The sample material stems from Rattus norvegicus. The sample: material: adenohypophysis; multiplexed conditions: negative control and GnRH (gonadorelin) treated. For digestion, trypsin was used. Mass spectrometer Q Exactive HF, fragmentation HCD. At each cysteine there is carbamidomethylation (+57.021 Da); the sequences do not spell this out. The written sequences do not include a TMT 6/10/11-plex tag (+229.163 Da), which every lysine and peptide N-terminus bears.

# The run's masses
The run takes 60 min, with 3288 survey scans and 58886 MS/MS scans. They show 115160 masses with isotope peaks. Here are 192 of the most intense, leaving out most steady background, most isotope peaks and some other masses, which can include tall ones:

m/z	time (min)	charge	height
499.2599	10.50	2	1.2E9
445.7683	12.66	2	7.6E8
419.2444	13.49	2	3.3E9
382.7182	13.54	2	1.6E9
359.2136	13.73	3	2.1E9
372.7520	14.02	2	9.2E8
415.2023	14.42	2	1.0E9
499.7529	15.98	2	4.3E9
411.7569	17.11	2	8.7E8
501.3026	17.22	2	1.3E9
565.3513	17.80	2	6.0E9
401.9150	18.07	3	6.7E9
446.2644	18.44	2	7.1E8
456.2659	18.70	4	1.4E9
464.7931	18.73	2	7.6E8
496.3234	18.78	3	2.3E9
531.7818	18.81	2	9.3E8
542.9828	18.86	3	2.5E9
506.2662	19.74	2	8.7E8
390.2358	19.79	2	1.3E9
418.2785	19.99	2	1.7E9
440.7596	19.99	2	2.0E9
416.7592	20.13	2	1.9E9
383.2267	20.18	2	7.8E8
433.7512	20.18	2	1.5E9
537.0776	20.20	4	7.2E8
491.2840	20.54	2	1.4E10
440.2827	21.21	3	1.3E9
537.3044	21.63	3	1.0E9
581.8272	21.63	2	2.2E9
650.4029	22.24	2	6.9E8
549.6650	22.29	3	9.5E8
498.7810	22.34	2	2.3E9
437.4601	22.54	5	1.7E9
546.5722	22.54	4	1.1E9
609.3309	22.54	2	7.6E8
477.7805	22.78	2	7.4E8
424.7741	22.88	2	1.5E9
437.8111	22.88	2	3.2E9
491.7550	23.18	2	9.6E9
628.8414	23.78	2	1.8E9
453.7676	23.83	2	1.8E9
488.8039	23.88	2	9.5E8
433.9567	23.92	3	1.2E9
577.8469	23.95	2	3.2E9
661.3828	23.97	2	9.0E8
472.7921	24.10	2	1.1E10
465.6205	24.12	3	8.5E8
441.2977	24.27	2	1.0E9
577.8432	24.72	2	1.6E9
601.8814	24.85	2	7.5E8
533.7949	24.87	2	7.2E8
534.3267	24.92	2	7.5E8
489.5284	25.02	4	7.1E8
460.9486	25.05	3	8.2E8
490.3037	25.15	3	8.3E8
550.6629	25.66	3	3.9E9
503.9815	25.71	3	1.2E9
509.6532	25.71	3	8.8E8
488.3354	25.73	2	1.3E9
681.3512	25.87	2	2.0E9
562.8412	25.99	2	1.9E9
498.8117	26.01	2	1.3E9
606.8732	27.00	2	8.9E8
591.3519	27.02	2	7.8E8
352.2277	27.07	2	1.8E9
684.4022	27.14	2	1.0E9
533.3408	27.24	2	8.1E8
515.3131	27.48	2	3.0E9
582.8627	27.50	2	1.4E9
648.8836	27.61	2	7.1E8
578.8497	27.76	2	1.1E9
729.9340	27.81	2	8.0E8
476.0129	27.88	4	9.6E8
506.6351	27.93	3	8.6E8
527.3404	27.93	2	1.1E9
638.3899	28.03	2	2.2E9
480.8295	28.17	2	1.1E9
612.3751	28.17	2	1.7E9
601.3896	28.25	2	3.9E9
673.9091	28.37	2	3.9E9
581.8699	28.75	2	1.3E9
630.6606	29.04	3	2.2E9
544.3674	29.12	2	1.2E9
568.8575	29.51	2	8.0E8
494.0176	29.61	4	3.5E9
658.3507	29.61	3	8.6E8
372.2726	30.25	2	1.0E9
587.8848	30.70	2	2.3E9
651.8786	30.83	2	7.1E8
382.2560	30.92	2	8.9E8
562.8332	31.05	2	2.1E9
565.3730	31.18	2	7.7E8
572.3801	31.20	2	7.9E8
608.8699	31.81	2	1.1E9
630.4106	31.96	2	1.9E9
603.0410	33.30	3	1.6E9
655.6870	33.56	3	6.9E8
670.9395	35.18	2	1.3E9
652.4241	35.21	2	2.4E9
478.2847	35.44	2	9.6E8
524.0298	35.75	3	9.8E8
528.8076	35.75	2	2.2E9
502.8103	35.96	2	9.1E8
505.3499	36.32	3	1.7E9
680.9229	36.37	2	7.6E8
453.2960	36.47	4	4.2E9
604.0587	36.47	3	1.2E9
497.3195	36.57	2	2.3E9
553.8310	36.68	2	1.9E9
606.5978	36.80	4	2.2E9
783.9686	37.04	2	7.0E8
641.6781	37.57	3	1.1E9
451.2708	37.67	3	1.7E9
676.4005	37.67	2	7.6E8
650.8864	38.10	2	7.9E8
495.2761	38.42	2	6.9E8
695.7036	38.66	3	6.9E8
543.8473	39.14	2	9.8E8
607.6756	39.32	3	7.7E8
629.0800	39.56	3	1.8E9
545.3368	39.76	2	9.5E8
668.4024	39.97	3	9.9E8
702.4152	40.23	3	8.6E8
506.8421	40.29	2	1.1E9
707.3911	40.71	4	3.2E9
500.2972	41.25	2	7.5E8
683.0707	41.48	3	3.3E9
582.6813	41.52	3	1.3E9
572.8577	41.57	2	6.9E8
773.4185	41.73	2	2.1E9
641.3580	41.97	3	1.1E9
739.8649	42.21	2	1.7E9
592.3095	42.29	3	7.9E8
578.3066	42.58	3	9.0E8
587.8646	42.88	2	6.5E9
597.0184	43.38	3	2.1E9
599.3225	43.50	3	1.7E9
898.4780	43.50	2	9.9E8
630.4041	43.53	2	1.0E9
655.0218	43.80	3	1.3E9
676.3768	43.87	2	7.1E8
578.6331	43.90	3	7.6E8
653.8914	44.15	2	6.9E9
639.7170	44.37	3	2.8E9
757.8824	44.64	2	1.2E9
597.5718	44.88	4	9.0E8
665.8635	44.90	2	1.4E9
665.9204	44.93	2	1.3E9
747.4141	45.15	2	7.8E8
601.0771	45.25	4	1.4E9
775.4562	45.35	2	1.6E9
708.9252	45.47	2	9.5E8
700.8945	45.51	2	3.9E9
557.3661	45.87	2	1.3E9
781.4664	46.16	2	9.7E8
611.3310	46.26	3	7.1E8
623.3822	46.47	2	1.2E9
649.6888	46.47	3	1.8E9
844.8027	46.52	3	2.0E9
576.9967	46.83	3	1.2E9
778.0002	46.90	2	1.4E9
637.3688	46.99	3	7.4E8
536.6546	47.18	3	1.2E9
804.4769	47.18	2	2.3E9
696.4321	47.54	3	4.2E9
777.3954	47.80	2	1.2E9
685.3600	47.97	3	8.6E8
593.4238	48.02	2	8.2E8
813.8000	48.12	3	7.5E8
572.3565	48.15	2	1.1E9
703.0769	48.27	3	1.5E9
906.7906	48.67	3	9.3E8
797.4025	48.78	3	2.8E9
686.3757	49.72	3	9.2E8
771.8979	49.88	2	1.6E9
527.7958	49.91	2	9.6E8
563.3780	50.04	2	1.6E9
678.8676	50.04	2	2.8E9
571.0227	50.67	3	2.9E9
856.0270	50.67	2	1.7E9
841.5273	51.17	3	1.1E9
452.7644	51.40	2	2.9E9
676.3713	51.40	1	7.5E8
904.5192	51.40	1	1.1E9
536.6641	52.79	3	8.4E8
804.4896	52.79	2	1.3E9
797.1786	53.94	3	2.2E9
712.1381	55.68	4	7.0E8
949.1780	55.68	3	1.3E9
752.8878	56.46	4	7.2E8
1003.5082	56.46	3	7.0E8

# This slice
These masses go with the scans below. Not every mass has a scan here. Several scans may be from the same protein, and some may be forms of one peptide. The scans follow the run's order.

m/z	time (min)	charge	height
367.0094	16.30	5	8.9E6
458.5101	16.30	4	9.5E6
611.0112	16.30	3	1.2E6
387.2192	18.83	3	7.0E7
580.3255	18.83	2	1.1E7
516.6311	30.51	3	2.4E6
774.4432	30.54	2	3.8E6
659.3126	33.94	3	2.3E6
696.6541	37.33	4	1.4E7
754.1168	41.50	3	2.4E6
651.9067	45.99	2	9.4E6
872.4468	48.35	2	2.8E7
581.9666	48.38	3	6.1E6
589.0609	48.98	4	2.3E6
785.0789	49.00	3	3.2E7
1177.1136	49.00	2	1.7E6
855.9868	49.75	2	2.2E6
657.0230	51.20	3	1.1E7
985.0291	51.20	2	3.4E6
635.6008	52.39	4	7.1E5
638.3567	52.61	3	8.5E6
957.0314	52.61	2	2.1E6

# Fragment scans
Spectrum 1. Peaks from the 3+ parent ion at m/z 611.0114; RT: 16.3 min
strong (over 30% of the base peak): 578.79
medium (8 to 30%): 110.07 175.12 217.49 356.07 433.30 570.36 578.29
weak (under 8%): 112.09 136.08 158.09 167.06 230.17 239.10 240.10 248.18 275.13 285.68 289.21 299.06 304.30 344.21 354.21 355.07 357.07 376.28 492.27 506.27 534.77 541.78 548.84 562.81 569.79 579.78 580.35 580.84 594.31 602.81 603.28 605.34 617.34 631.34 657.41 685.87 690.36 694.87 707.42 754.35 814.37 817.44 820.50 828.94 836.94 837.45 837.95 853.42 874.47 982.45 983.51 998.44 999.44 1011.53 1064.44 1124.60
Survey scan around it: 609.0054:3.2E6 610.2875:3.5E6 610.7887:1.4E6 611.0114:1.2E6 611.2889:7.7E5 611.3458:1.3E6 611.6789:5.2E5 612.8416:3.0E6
Candidates, best first:
1. NVTLCGHLHHGK, probability 99%
Protein: 116 kDa U5 small nuclear ribonucleoprotein component (Eftud2, F1LM66)
Peak assignments: y1+ = 376.28, y2+ = 433.30, y3+ = 570.36, y3++ = 285.68, y4+ = 707.42, y4++ = 354.21, y5+ = 820.50, y10++ = 694.87, b1+ = 344.21, b4+ = 657.41, b5+ = 817.44, b6+ = 874.47, b7+ = 1011.53, b7++ = 506.27, b8+ = 1124.60, b8++ = 562.81, b9++ = 631.34, y10-H2O++ = 685.87, p-NH3+++ = 605.34, imm(H) = 110.07, intact tag = 230.17

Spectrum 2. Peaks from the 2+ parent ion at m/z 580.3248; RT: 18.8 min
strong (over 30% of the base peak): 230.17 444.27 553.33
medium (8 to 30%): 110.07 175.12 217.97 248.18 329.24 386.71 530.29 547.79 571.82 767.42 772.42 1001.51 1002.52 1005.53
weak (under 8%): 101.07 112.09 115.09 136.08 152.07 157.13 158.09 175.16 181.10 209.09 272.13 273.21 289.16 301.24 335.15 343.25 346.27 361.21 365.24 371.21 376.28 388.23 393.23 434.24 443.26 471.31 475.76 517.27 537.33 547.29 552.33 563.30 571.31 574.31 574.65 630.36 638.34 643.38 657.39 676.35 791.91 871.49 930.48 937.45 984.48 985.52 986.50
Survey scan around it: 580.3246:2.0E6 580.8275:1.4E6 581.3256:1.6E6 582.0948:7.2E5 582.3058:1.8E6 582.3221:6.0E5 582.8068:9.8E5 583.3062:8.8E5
Candidates, best first:
1. YHIEVNR, probability 99%
Protein: 116 kDa U5 small nuclear ribonucleoprotein component (Eftud2, F1LM66)
Peak assignments: y1+ = 175.12, y2+ = 289.16, y3+ = 388.23, y4+ = 517.27, y5+ = 630.36, y6+ = 767.42, b1+ = 393.23, b2+ = 530.29, b3+ = 643.38, b4+ = 772.42, b4++ = 386.71, b5+ = 871.49, y1-NH3+ = 158.09, y2-NH3+ = 272.13, y3-NH3+ = 371.21, a1+ = 365.24, p-NH3++ = 571.82, imm(H) = 110.07, imm(R-NH3) = 112.09, imm(Y) = 136.08, intact tag = 230.17

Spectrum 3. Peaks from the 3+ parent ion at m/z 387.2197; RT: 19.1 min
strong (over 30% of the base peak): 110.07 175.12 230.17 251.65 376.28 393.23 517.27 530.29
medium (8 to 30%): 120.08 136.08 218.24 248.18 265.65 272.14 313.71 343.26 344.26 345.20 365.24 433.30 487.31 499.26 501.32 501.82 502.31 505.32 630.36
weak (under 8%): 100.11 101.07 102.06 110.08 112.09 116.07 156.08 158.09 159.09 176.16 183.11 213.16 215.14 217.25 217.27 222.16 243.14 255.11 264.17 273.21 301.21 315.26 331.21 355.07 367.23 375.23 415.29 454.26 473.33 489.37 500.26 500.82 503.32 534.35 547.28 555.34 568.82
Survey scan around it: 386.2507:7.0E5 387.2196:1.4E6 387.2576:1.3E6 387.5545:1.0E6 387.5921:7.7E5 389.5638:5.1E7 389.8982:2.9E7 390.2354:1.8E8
Same neutral mass as scan 2, in a different charge state and at about the same time. Recurring here: that scan's b1+, b2+, y1+, y4+ and y5+.
Candidates, best first:
1. YHIEVNR, probability 90%
Protein: 116 kDa U5 small nuclear ribonucleoprotein component (Eftud2, F1LM66)
Peak assignments: y1+ = 175.12, y4+ = 517.27, y5+ = 630.36, b1+ = 393.23, b2+ = 530.29, b2++ = 265.65, y1-NH3+ = 158.09, y2-NH3+ = 272.14, y4-H2O+ = 499.26, a1+ = 365.24, IE-CO internal = 215.14, IE internal = 243.14, imm(E) = 102.06, imm(H) = 110.07, imm(R-NH3) = 112.09, imm(Y) = 136.08, intact tag = 230.17

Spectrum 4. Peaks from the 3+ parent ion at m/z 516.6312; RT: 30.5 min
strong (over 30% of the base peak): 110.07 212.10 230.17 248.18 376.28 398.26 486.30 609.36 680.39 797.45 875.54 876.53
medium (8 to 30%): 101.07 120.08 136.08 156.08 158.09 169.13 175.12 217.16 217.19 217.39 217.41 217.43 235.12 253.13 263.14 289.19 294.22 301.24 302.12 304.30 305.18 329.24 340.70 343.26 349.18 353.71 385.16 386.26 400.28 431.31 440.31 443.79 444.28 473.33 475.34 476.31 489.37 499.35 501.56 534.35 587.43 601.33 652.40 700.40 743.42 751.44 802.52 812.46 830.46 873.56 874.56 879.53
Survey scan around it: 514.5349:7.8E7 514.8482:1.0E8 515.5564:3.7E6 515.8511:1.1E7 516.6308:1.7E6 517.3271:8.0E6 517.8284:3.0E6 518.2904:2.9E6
Candidates, best first:
1. PAPNAAPVDPTLR, probability 99%
Protein: Parafibromin (Cdc73, Q4V8C8)
Peak assignments: y1+ = 175.12, y4+ = 486.30, y5+ = 601.33, y6+ = 700.40, y7+ = 797.45, b2+ = 398.26, b4+ = 609.36, b5+ = 680.39, b6+ = 751.44, y1-NH3+ = 158.09, a5+ = 652.40, intact tag = 230.17

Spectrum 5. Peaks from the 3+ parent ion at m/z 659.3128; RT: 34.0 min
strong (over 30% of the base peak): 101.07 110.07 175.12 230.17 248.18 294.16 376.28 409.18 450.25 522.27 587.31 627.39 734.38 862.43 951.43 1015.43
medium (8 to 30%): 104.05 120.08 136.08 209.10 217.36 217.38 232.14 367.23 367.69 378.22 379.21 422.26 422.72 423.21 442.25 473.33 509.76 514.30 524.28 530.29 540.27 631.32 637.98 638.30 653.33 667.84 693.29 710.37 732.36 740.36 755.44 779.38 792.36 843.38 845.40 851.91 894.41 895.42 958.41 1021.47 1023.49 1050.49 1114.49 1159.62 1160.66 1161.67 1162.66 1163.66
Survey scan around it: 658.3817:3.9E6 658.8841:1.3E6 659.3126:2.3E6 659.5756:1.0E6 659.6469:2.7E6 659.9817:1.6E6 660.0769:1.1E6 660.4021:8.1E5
Candidates, best first:
1. M[Oxidation]YSTDDGVQFHAFGR, probability 99%
Protein: 116 kDa U5 small nuclear ribonucleoprotein component (Eftud2, F1LM66)
Peak assignments: y1+ = 175.12, y2+ = 232.14, y3+ = 379.21, y4+ = 450.25, y5+ = 587.31, y5++ = 294.16, y6+ = 734.38, y6++ = 367.69, y7+ = 862.43, y9++ = 509.76, b2+ = 540.27, b5+ = 843.38, b6+ = 958.41, b7+ = 1015.43, b8+ = 1114.49, y7-NH3+ = 845.40, y7-NH3++ = 423.21, b5-CH4SO+ = 779.38, b6-CH4SO+ = 894.41, b7-CH4SO+ = 951.43, b8-CH4SO+ = 1050.49, HA internal = 209.10, imm(Q) = 101.07, imm(M) = 104.05, imm(H) = 110.07, imm(F) = 120.08, imm(Y) = 136.08, intact tag = 230.17

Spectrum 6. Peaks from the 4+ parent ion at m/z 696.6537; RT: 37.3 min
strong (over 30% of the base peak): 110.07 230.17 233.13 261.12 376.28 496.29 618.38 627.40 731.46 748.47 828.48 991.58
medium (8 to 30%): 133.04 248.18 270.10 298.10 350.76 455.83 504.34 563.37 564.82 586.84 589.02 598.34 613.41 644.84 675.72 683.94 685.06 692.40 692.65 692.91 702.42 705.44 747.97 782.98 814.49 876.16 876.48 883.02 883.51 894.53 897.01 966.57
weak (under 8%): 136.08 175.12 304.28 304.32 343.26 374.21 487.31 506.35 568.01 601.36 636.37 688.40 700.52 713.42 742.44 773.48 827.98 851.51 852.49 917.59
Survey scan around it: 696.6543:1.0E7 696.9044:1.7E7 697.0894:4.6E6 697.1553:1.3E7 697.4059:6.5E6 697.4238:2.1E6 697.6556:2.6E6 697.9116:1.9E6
Candidates, best first:
1. IKPITNQIECHPYLNQK, probability 99%
Protein: 1,5-anhydro-D-fructose reductase (Akr1e2, Q5U1Y4)
Peak assignments: y1+ = 376.28, y2+ = 504.34, y3+ = 618.38, y4+ = 731.46, y5+ = 894.53, y6+ = 991.58, y6++ = 496.29, y7++ = 564.82, y8++ = 644.84, b1+ = 343.26, b2+ = 700.52, b2++ = 350.76, b4++ = 455.83, b5++ = 506.35, b6++ = 563.37, b7++ = 627.40, b8++ = 683.94, b9++ = 748.47, b10++ = 828.48, b11++ = 897.01, b11+++ = 598.34, b13+++ = 685.06, y2-NH3+ = 487.31, y3-NH3+ = 601.36, p-NH3++++ = 692.40, PY-CO internal = 233.13, PY internal = 261.12, CH-CO internal = 270.10, CH internal = 298.10, PYL internal = 374.21, imm(H) = 110.07, imm(C(cam)) = 133.04, imm(Y) = 136.08, intact tag = 230.17, p-NH3++++ isotope = 692.65

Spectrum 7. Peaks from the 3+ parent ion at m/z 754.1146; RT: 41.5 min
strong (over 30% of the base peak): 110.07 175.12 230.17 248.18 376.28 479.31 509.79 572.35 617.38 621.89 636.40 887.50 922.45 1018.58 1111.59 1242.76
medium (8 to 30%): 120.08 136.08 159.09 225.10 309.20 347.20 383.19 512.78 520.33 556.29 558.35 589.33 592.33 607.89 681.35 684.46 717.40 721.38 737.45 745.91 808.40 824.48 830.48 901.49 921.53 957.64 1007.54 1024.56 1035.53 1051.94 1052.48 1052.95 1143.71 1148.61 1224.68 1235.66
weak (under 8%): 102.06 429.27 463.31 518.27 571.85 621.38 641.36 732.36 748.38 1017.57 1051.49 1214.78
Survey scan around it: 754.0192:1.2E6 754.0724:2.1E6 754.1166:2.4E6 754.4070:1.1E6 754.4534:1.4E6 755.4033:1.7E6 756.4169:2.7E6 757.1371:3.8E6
Candidates, best first:
1. KIQEWVPPSTPYK, probability 99%
Protein: NADH dehydrogenase [ubiquinone] 1 alpha subcomplex subunit 12 (Ndufa12, F1LXA0)
Peak assignments: y1+ = 376.28, y3+ = 636.40, y4+ = 737.45, y5+ = 824.48, y6+ = 921.53, y7+ = 1018.58, y7++ = 509.79, b4++ = 479.31, b5+ = 1143.71, b5++ = 572.35, b6+ = 1242.76, b6++ = 621.89, a6+ = 1214.78, PPST internal = 383.19, imm(E) = 102.06, imm(Y) = 136.08, imm(W) = 159.09, intact tag = 230.17

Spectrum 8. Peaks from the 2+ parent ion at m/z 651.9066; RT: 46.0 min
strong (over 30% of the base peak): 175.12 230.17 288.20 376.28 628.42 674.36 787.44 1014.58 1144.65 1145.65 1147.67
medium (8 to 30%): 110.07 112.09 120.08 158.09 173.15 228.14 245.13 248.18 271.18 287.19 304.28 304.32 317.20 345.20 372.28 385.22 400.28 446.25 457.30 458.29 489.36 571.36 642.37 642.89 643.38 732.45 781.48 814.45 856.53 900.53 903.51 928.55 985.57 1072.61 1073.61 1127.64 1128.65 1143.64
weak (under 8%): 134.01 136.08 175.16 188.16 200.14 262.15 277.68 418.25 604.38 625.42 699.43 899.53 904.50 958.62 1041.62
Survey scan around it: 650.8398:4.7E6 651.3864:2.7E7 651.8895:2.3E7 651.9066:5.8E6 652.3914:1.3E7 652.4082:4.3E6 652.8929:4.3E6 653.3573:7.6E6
Candidates, best first:
1. DLLQDLK, probability 90%
Protein: Parafibromin (Cdc73, Q4V8C8)
Peak assignments: y1+ = 376.28, y2+ = 489.36, y3+ = 604.38, y4+ = 732.45, y6+ = 958.62, b1+ = 345.20, b2+ = 458.29, b3+ = 571.36, b4+ = 699.43, b5+ = 814.45, a1+ = 317.20, intact tag = 230.17

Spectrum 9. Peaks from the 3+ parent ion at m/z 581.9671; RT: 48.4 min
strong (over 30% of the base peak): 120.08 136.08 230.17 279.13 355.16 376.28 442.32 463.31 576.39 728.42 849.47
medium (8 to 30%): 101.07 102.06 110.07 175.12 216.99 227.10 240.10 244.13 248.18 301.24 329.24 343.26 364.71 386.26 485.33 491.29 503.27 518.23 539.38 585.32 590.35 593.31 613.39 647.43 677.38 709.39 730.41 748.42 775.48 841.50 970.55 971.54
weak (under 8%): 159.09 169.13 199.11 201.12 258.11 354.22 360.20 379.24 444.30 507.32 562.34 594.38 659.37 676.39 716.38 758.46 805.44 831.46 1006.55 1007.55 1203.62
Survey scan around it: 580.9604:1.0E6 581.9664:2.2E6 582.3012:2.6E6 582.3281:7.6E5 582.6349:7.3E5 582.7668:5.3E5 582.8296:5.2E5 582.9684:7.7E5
Candidates, best first:
1. FNVSATPEQYVPY, probability 99%
Protein: NADH dehydrogenase [ubiquinone] 1 alpha subcomplex subunit 12 (Ndufa12, F1LXA0)
Peak assignments: y2+ = 279.13, b2+ = 491.29, b3+ = 590.35, b4+ = 677.38, b5+ = 748.42, b6+ = 849.47, b9+ = 1203.62, b4-H2O+ = 659.37, b5-H2O+ = 730.41, b6-H2O+ = 831.46, PEQ internal = 355.16, PEQY internal = 518.23, imm(Q) = 101.07, imm(E) = 102.06, imm(F) = 120.08, imm(Y) = 136.08, intact tag = 230.17

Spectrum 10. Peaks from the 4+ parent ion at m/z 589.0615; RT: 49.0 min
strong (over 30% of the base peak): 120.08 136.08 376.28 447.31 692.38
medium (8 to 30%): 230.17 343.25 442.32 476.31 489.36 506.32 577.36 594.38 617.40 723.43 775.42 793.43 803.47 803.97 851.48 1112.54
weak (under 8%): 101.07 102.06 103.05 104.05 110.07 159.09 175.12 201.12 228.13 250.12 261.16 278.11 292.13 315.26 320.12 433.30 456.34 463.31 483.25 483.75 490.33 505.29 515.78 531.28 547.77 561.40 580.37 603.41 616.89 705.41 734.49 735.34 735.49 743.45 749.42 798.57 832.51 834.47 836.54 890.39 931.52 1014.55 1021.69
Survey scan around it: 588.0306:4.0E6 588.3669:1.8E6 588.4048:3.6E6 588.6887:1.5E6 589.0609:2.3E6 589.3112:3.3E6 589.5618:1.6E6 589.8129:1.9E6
Candidates, best first:
1. IYADTFGDINYQEFAK, probability 99%
Protein: 116 kDa U5 small nuclear ribonucleoprotein component (Eftud2, F1LM66)
Peak assignments: y1+ = 376.28, y2+ = 447.31, y3+ = 594.38, y4+ = 723.43, y5+ = 851.48, y6+ = 1014.55, b1+ = 343.25, b2+ = 506.32, b3+ = 577.36, b4+ = 692.38, b5+ = 793.43, b8+ = 1112.54, y4-H2O+ = 705.41, y5-NH3+ = 834.47, b5-H2O+ = 775.42, a1+ = 315.26, IN internal = 228.13, NY-CO internal = 250.12, NY internal = 278.11, YQ internal = 292.13, FGD internal = 320.12, imm(Q) = 101.07, imm(E) = 102.06, imm(F) = 120.08, imm(Y) = 136.08, intact tag = 230.17

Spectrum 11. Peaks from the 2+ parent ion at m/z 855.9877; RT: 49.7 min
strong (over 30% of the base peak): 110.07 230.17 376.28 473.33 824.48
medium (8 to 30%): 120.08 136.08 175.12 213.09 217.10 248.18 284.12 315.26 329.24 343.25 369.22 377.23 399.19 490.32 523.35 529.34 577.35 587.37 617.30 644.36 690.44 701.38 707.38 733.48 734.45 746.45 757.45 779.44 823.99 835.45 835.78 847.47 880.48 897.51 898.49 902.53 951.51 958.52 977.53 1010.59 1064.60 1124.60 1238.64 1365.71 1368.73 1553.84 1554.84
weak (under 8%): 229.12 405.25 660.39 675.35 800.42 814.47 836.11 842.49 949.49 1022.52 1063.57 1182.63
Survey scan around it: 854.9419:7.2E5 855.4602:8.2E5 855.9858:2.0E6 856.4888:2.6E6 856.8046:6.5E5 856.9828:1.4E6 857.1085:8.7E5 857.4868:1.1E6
Candidates, best first:
1. LWGDIYFNPK, probability 99%
Protein: 116 kDa U5 small nuclear ribonucleoprotein component (Eftud2, F1LM66)
Peak assignments: y1+ = 376.28, y2+ = 473.33, y3+ = 587.37, y4+ = 734.45, y5+ = 897.51, y6+ = 1010.59, y8+ = 1182.63, y9+ = 1368.73, b1+ = 343.25, b2+ = 529.34, b4+ = 701.38, b5+ = 814.47, b6+ = 977.53, b7+ = 1124.60, b8+ = 1238.64, y5-NH3+ = 880.48, a1+ = 315.26, p-NH3++ = 847.47, imm(F) = 120.08, imm(Y) = 136.08, intact tag = 230.17

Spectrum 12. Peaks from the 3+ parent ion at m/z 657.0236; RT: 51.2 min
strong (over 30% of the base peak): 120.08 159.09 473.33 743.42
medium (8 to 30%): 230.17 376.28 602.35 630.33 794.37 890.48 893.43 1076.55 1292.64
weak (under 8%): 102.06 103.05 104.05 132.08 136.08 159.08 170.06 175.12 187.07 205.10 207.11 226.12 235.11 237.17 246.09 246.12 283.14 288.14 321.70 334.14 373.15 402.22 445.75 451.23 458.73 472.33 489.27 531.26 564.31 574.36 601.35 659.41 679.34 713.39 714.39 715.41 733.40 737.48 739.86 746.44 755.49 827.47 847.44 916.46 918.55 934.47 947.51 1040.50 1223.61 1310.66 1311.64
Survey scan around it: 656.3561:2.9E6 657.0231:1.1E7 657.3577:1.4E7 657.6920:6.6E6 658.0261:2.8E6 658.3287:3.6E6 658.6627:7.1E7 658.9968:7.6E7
Candidates, best first:
1. GDEVIFGEFSWPK, probability 99%
Protein: Parafibromin (Cdc73, Q4V8C8)
Peak assignments: y1+ = 376.28, y2+ = 473.33, y2++ = 237.17, y3+ = 659.41, y4+ = 746.44, b2+ = 402.22, b3+ = 531.26, b4+ = 630.33, b5+ = 743.42, b6+ = 890.48, b7+ = 947.51, b8+ = 1076.55, b9+ = 1223.61, b10+ = 1310.66, y3-NH3++ = 321.70, b10-H2O+ = 1292.64, GE internal = 187.07, FG internal = 205.10, FS-CO internal = 207.11, FS internal = 235.11, FGE internal = 334.14, EVIF internal = 489.27, imm(E) = 102.06, imm(F) = 120.08, imm(W) = 159.09, intact tag = 230.17

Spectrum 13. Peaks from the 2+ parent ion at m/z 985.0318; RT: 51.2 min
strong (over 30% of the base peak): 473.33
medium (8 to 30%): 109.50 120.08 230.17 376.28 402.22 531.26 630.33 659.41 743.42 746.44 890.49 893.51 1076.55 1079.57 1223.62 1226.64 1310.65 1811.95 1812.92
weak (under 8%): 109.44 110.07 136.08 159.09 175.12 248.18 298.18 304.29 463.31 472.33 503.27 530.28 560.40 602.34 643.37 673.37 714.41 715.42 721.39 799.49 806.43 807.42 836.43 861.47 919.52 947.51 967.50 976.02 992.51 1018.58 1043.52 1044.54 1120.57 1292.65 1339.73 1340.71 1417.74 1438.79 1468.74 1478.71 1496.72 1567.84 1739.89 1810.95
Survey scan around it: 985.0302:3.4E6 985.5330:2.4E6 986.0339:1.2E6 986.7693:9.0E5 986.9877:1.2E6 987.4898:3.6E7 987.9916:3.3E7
The same neutral mass as scan 12, at another charge and at about the same time. Recurring here: scan 12's b7+, b8+, b9+, b10+, y1+, y2+, y3+ and y4+.
Candidates, best first:
1. GDEVIFGEFSWPK, probability 99%
Protein: Parafibromin (Cdc73, Q4V8C8)
Peak assignments: y1+ = 376.28, y2+ = 473.33, y3+ = 659.41, y4+ = 746.44, y5+ = 893.51, y7+ = 1079.57, y8+ = 1226.64, y9+ = 1339.73, y10+ = 1438.79, y11+ = 1567.84, b2+ = 402.22, b3+ = 531.26, b4+ = 630.33, b5+ = 743.42, b6+ = 890.49, b7+ = 947.51, b8+ = 1076.55, b9+ = 1223.62, b10+ = 1310.65, b11+ = 1496.72, b10-H2O+ = 1292.65, b11-H2O+ = 1478.71, a3+ = 503.27, a4+ = 602.34, a5+ = 715.42, a11+ = 1468.74, p-H2O++ = 976.02, imm(F) = 120.08, imm(W) = 159.09, intact tag = 230.17

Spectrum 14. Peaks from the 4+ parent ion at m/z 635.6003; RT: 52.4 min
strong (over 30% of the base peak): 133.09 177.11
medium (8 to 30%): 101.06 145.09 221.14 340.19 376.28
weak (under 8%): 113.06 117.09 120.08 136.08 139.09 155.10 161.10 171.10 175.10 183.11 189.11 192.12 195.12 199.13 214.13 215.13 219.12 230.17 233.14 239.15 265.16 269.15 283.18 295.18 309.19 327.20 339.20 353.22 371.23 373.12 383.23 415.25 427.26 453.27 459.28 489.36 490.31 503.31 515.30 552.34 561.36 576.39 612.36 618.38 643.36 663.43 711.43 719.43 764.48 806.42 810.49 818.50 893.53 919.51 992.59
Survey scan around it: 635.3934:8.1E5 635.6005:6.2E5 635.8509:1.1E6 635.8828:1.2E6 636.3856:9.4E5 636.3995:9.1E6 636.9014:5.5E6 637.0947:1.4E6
Candidates, best first:
1. VADPVVTFCETVVETSSLK, probability 90%
Protein: 116 kDa U5 small nuclear ribonucleoprotein component (Eftud2, F1LM66)
Peak assignments: y1+ = 376.28, y2+ = 489.36, y3+ = 576.39, y4+ = 663.43, y5+ = 764.48, y6+ = 893.53, y7+ = 992.59, b3+ = 515.30, b4+ = 612.36, b5+ = 711.43, b6+ = 810.49, y12-NH3++ = 806.42, imm(F) = 120.08, intact tag = 230.17

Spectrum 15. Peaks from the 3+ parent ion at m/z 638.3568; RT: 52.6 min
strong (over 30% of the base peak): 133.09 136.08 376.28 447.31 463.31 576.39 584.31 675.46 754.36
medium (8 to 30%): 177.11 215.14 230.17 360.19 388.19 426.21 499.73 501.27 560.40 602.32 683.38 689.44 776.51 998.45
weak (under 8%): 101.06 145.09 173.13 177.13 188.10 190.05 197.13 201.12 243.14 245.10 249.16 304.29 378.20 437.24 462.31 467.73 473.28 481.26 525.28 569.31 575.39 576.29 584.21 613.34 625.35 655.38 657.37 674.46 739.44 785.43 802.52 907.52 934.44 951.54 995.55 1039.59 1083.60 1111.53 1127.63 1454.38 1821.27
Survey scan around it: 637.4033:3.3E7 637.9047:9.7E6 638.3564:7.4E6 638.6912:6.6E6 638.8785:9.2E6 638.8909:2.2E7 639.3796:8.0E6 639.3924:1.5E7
Candidates, best first:
1. FFDDPM[Oxidation]LLELAK, probability 99%
Protein: 116 kDa U5 small nuclear ribonucleoprotein component (Eftud2, F1LM66)
Peak assignments: y1+ = 376.28, y2+ = 447.31, y3+ = 560.40, y4+ = 689.44, y5+ = 802.52, b4+ = 754.36, b6+ = 998.45, b7+ = 1111.53, intact tag = 230.17

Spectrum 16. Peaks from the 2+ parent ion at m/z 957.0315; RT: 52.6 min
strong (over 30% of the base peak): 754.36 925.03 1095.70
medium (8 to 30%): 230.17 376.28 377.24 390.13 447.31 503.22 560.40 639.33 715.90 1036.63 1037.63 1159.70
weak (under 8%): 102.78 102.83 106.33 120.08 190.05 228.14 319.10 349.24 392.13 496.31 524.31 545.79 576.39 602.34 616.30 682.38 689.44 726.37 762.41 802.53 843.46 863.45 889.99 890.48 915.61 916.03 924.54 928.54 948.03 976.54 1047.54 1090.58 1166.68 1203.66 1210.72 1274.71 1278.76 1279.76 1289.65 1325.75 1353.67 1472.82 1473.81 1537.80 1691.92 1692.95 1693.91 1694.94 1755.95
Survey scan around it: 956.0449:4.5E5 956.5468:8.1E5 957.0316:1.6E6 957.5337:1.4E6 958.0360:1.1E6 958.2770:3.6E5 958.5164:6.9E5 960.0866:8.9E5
Same neutral mass as scan 15, at another charge and at about the same time. The peaks in common include that scan's b4+, y1+, y2+, y3+, y4+ and y5+.
Candidates, best first:
1. FFDDPM[Oxidation]LLELAK, probability 99%
Protein: 116 kDa U5 small nuclear ribonucleoprotein component (Eftud2, F1LM66)
Peak assignments: y1+ = 376.28, y2+ = 447.31, y3+ = 560.40, y4+ = 689.44, y5+ = 802.53, y6+ = 915.61, y8+ = 1159.70, y9+ = 1274.71, b1+ = 377.24, b2+ = 524.31, b3+ = 639.33, b4+ = 754.36, b9+ = 1353.67, b11+ = 1537.80, y8-CH4SO+ = 1095.70, y9-CH4SO+ = 1210.72, y10-CH4SO+ = 1325.75, y11-CH4SO+ = 1472.82, b7-CH4SO+ = 1047.54, a1+ = 349.24, a2+ = 496.31, a4+ = 726.37, p-CH4SO++ = 925.03, p-H2O++ = 948.03, imm(F) = 120.08, intact tag = 230.17

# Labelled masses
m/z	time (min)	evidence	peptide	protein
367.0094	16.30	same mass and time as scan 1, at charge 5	NVTLCGHLHHGK	Eftud2
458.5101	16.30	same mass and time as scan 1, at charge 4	NVTLCGHLHHGK	Eftud2
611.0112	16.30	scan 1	NVTLCGHLHHGK	Eftud2
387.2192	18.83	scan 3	YHIEVNR	Eftud2
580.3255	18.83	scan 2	YHIEVNR	Eftud2
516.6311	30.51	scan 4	PAPNAAPVDPTLR	Cdc73
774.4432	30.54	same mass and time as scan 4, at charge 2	PAPNAAPVDPTLR	Cdc73
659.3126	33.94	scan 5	M[Oxidation]YSTDDGVQFHAFGR	Eftud2
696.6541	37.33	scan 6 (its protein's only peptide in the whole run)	IKPITNQIECHPYLNQK	Akr1e2 (rests on one peptide)
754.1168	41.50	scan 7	KIQEWVPPSTPYK	Ndufa12
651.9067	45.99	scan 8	DLLQDLK	Cdc73
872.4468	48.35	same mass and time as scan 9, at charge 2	FNVSATPEQYVPY	Ndufa12
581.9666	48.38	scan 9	FNVSATPEQYVPY	Ndufa12
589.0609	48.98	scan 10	IYADTFGDINYQEFAK	Eftud2
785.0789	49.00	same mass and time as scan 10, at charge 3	IYADTFGDINYQEFAK	Eftud2
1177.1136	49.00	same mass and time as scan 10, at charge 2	IYADTFGDINYQEFAK	Eftud2
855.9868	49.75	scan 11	LWGDIYFNPK	Eftud2
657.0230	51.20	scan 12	GDEVIFGEFSWPK	Cdc73
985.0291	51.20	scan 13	GDEVIFGEFSWPK	Cdc73
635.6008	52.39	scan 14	VADPVVTFCETVVETSSLK	Eftud2
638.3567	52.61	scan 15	FFDDPM[Oxidation]LLELAK	Eftud2
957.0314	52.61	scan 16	FFDDPM[Oxidation]LLELAK	Eftud2

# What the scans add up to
- Scans 1, 2, 3, 5, 10, 11, 14, 15 and 16: 7 peptides of 116 kDa U5 small nuclear ribonucleoprotein component (Eftud2, F1LM66). These scans cover residues 128-139, 323-338, 340-349, 478-492, 534-540, 652-670 and 949-960 of its 969 residues.
- Scans 4, 8, 12 and 13: 3 peptides of Parafibromin (Cdc73, Q4V8C8). These scans cover residues 22-34, 269-281 and 379-385 of its 531 residues.
- Scans 7 and 9: 2 peptides of NADH dehydrogenase [ubiquinone] 1 alpha subcomplex subunit 12 (Ndufa12, F1LXA0). These scans cover residues 119-131 and 137-149 of its 149 residues.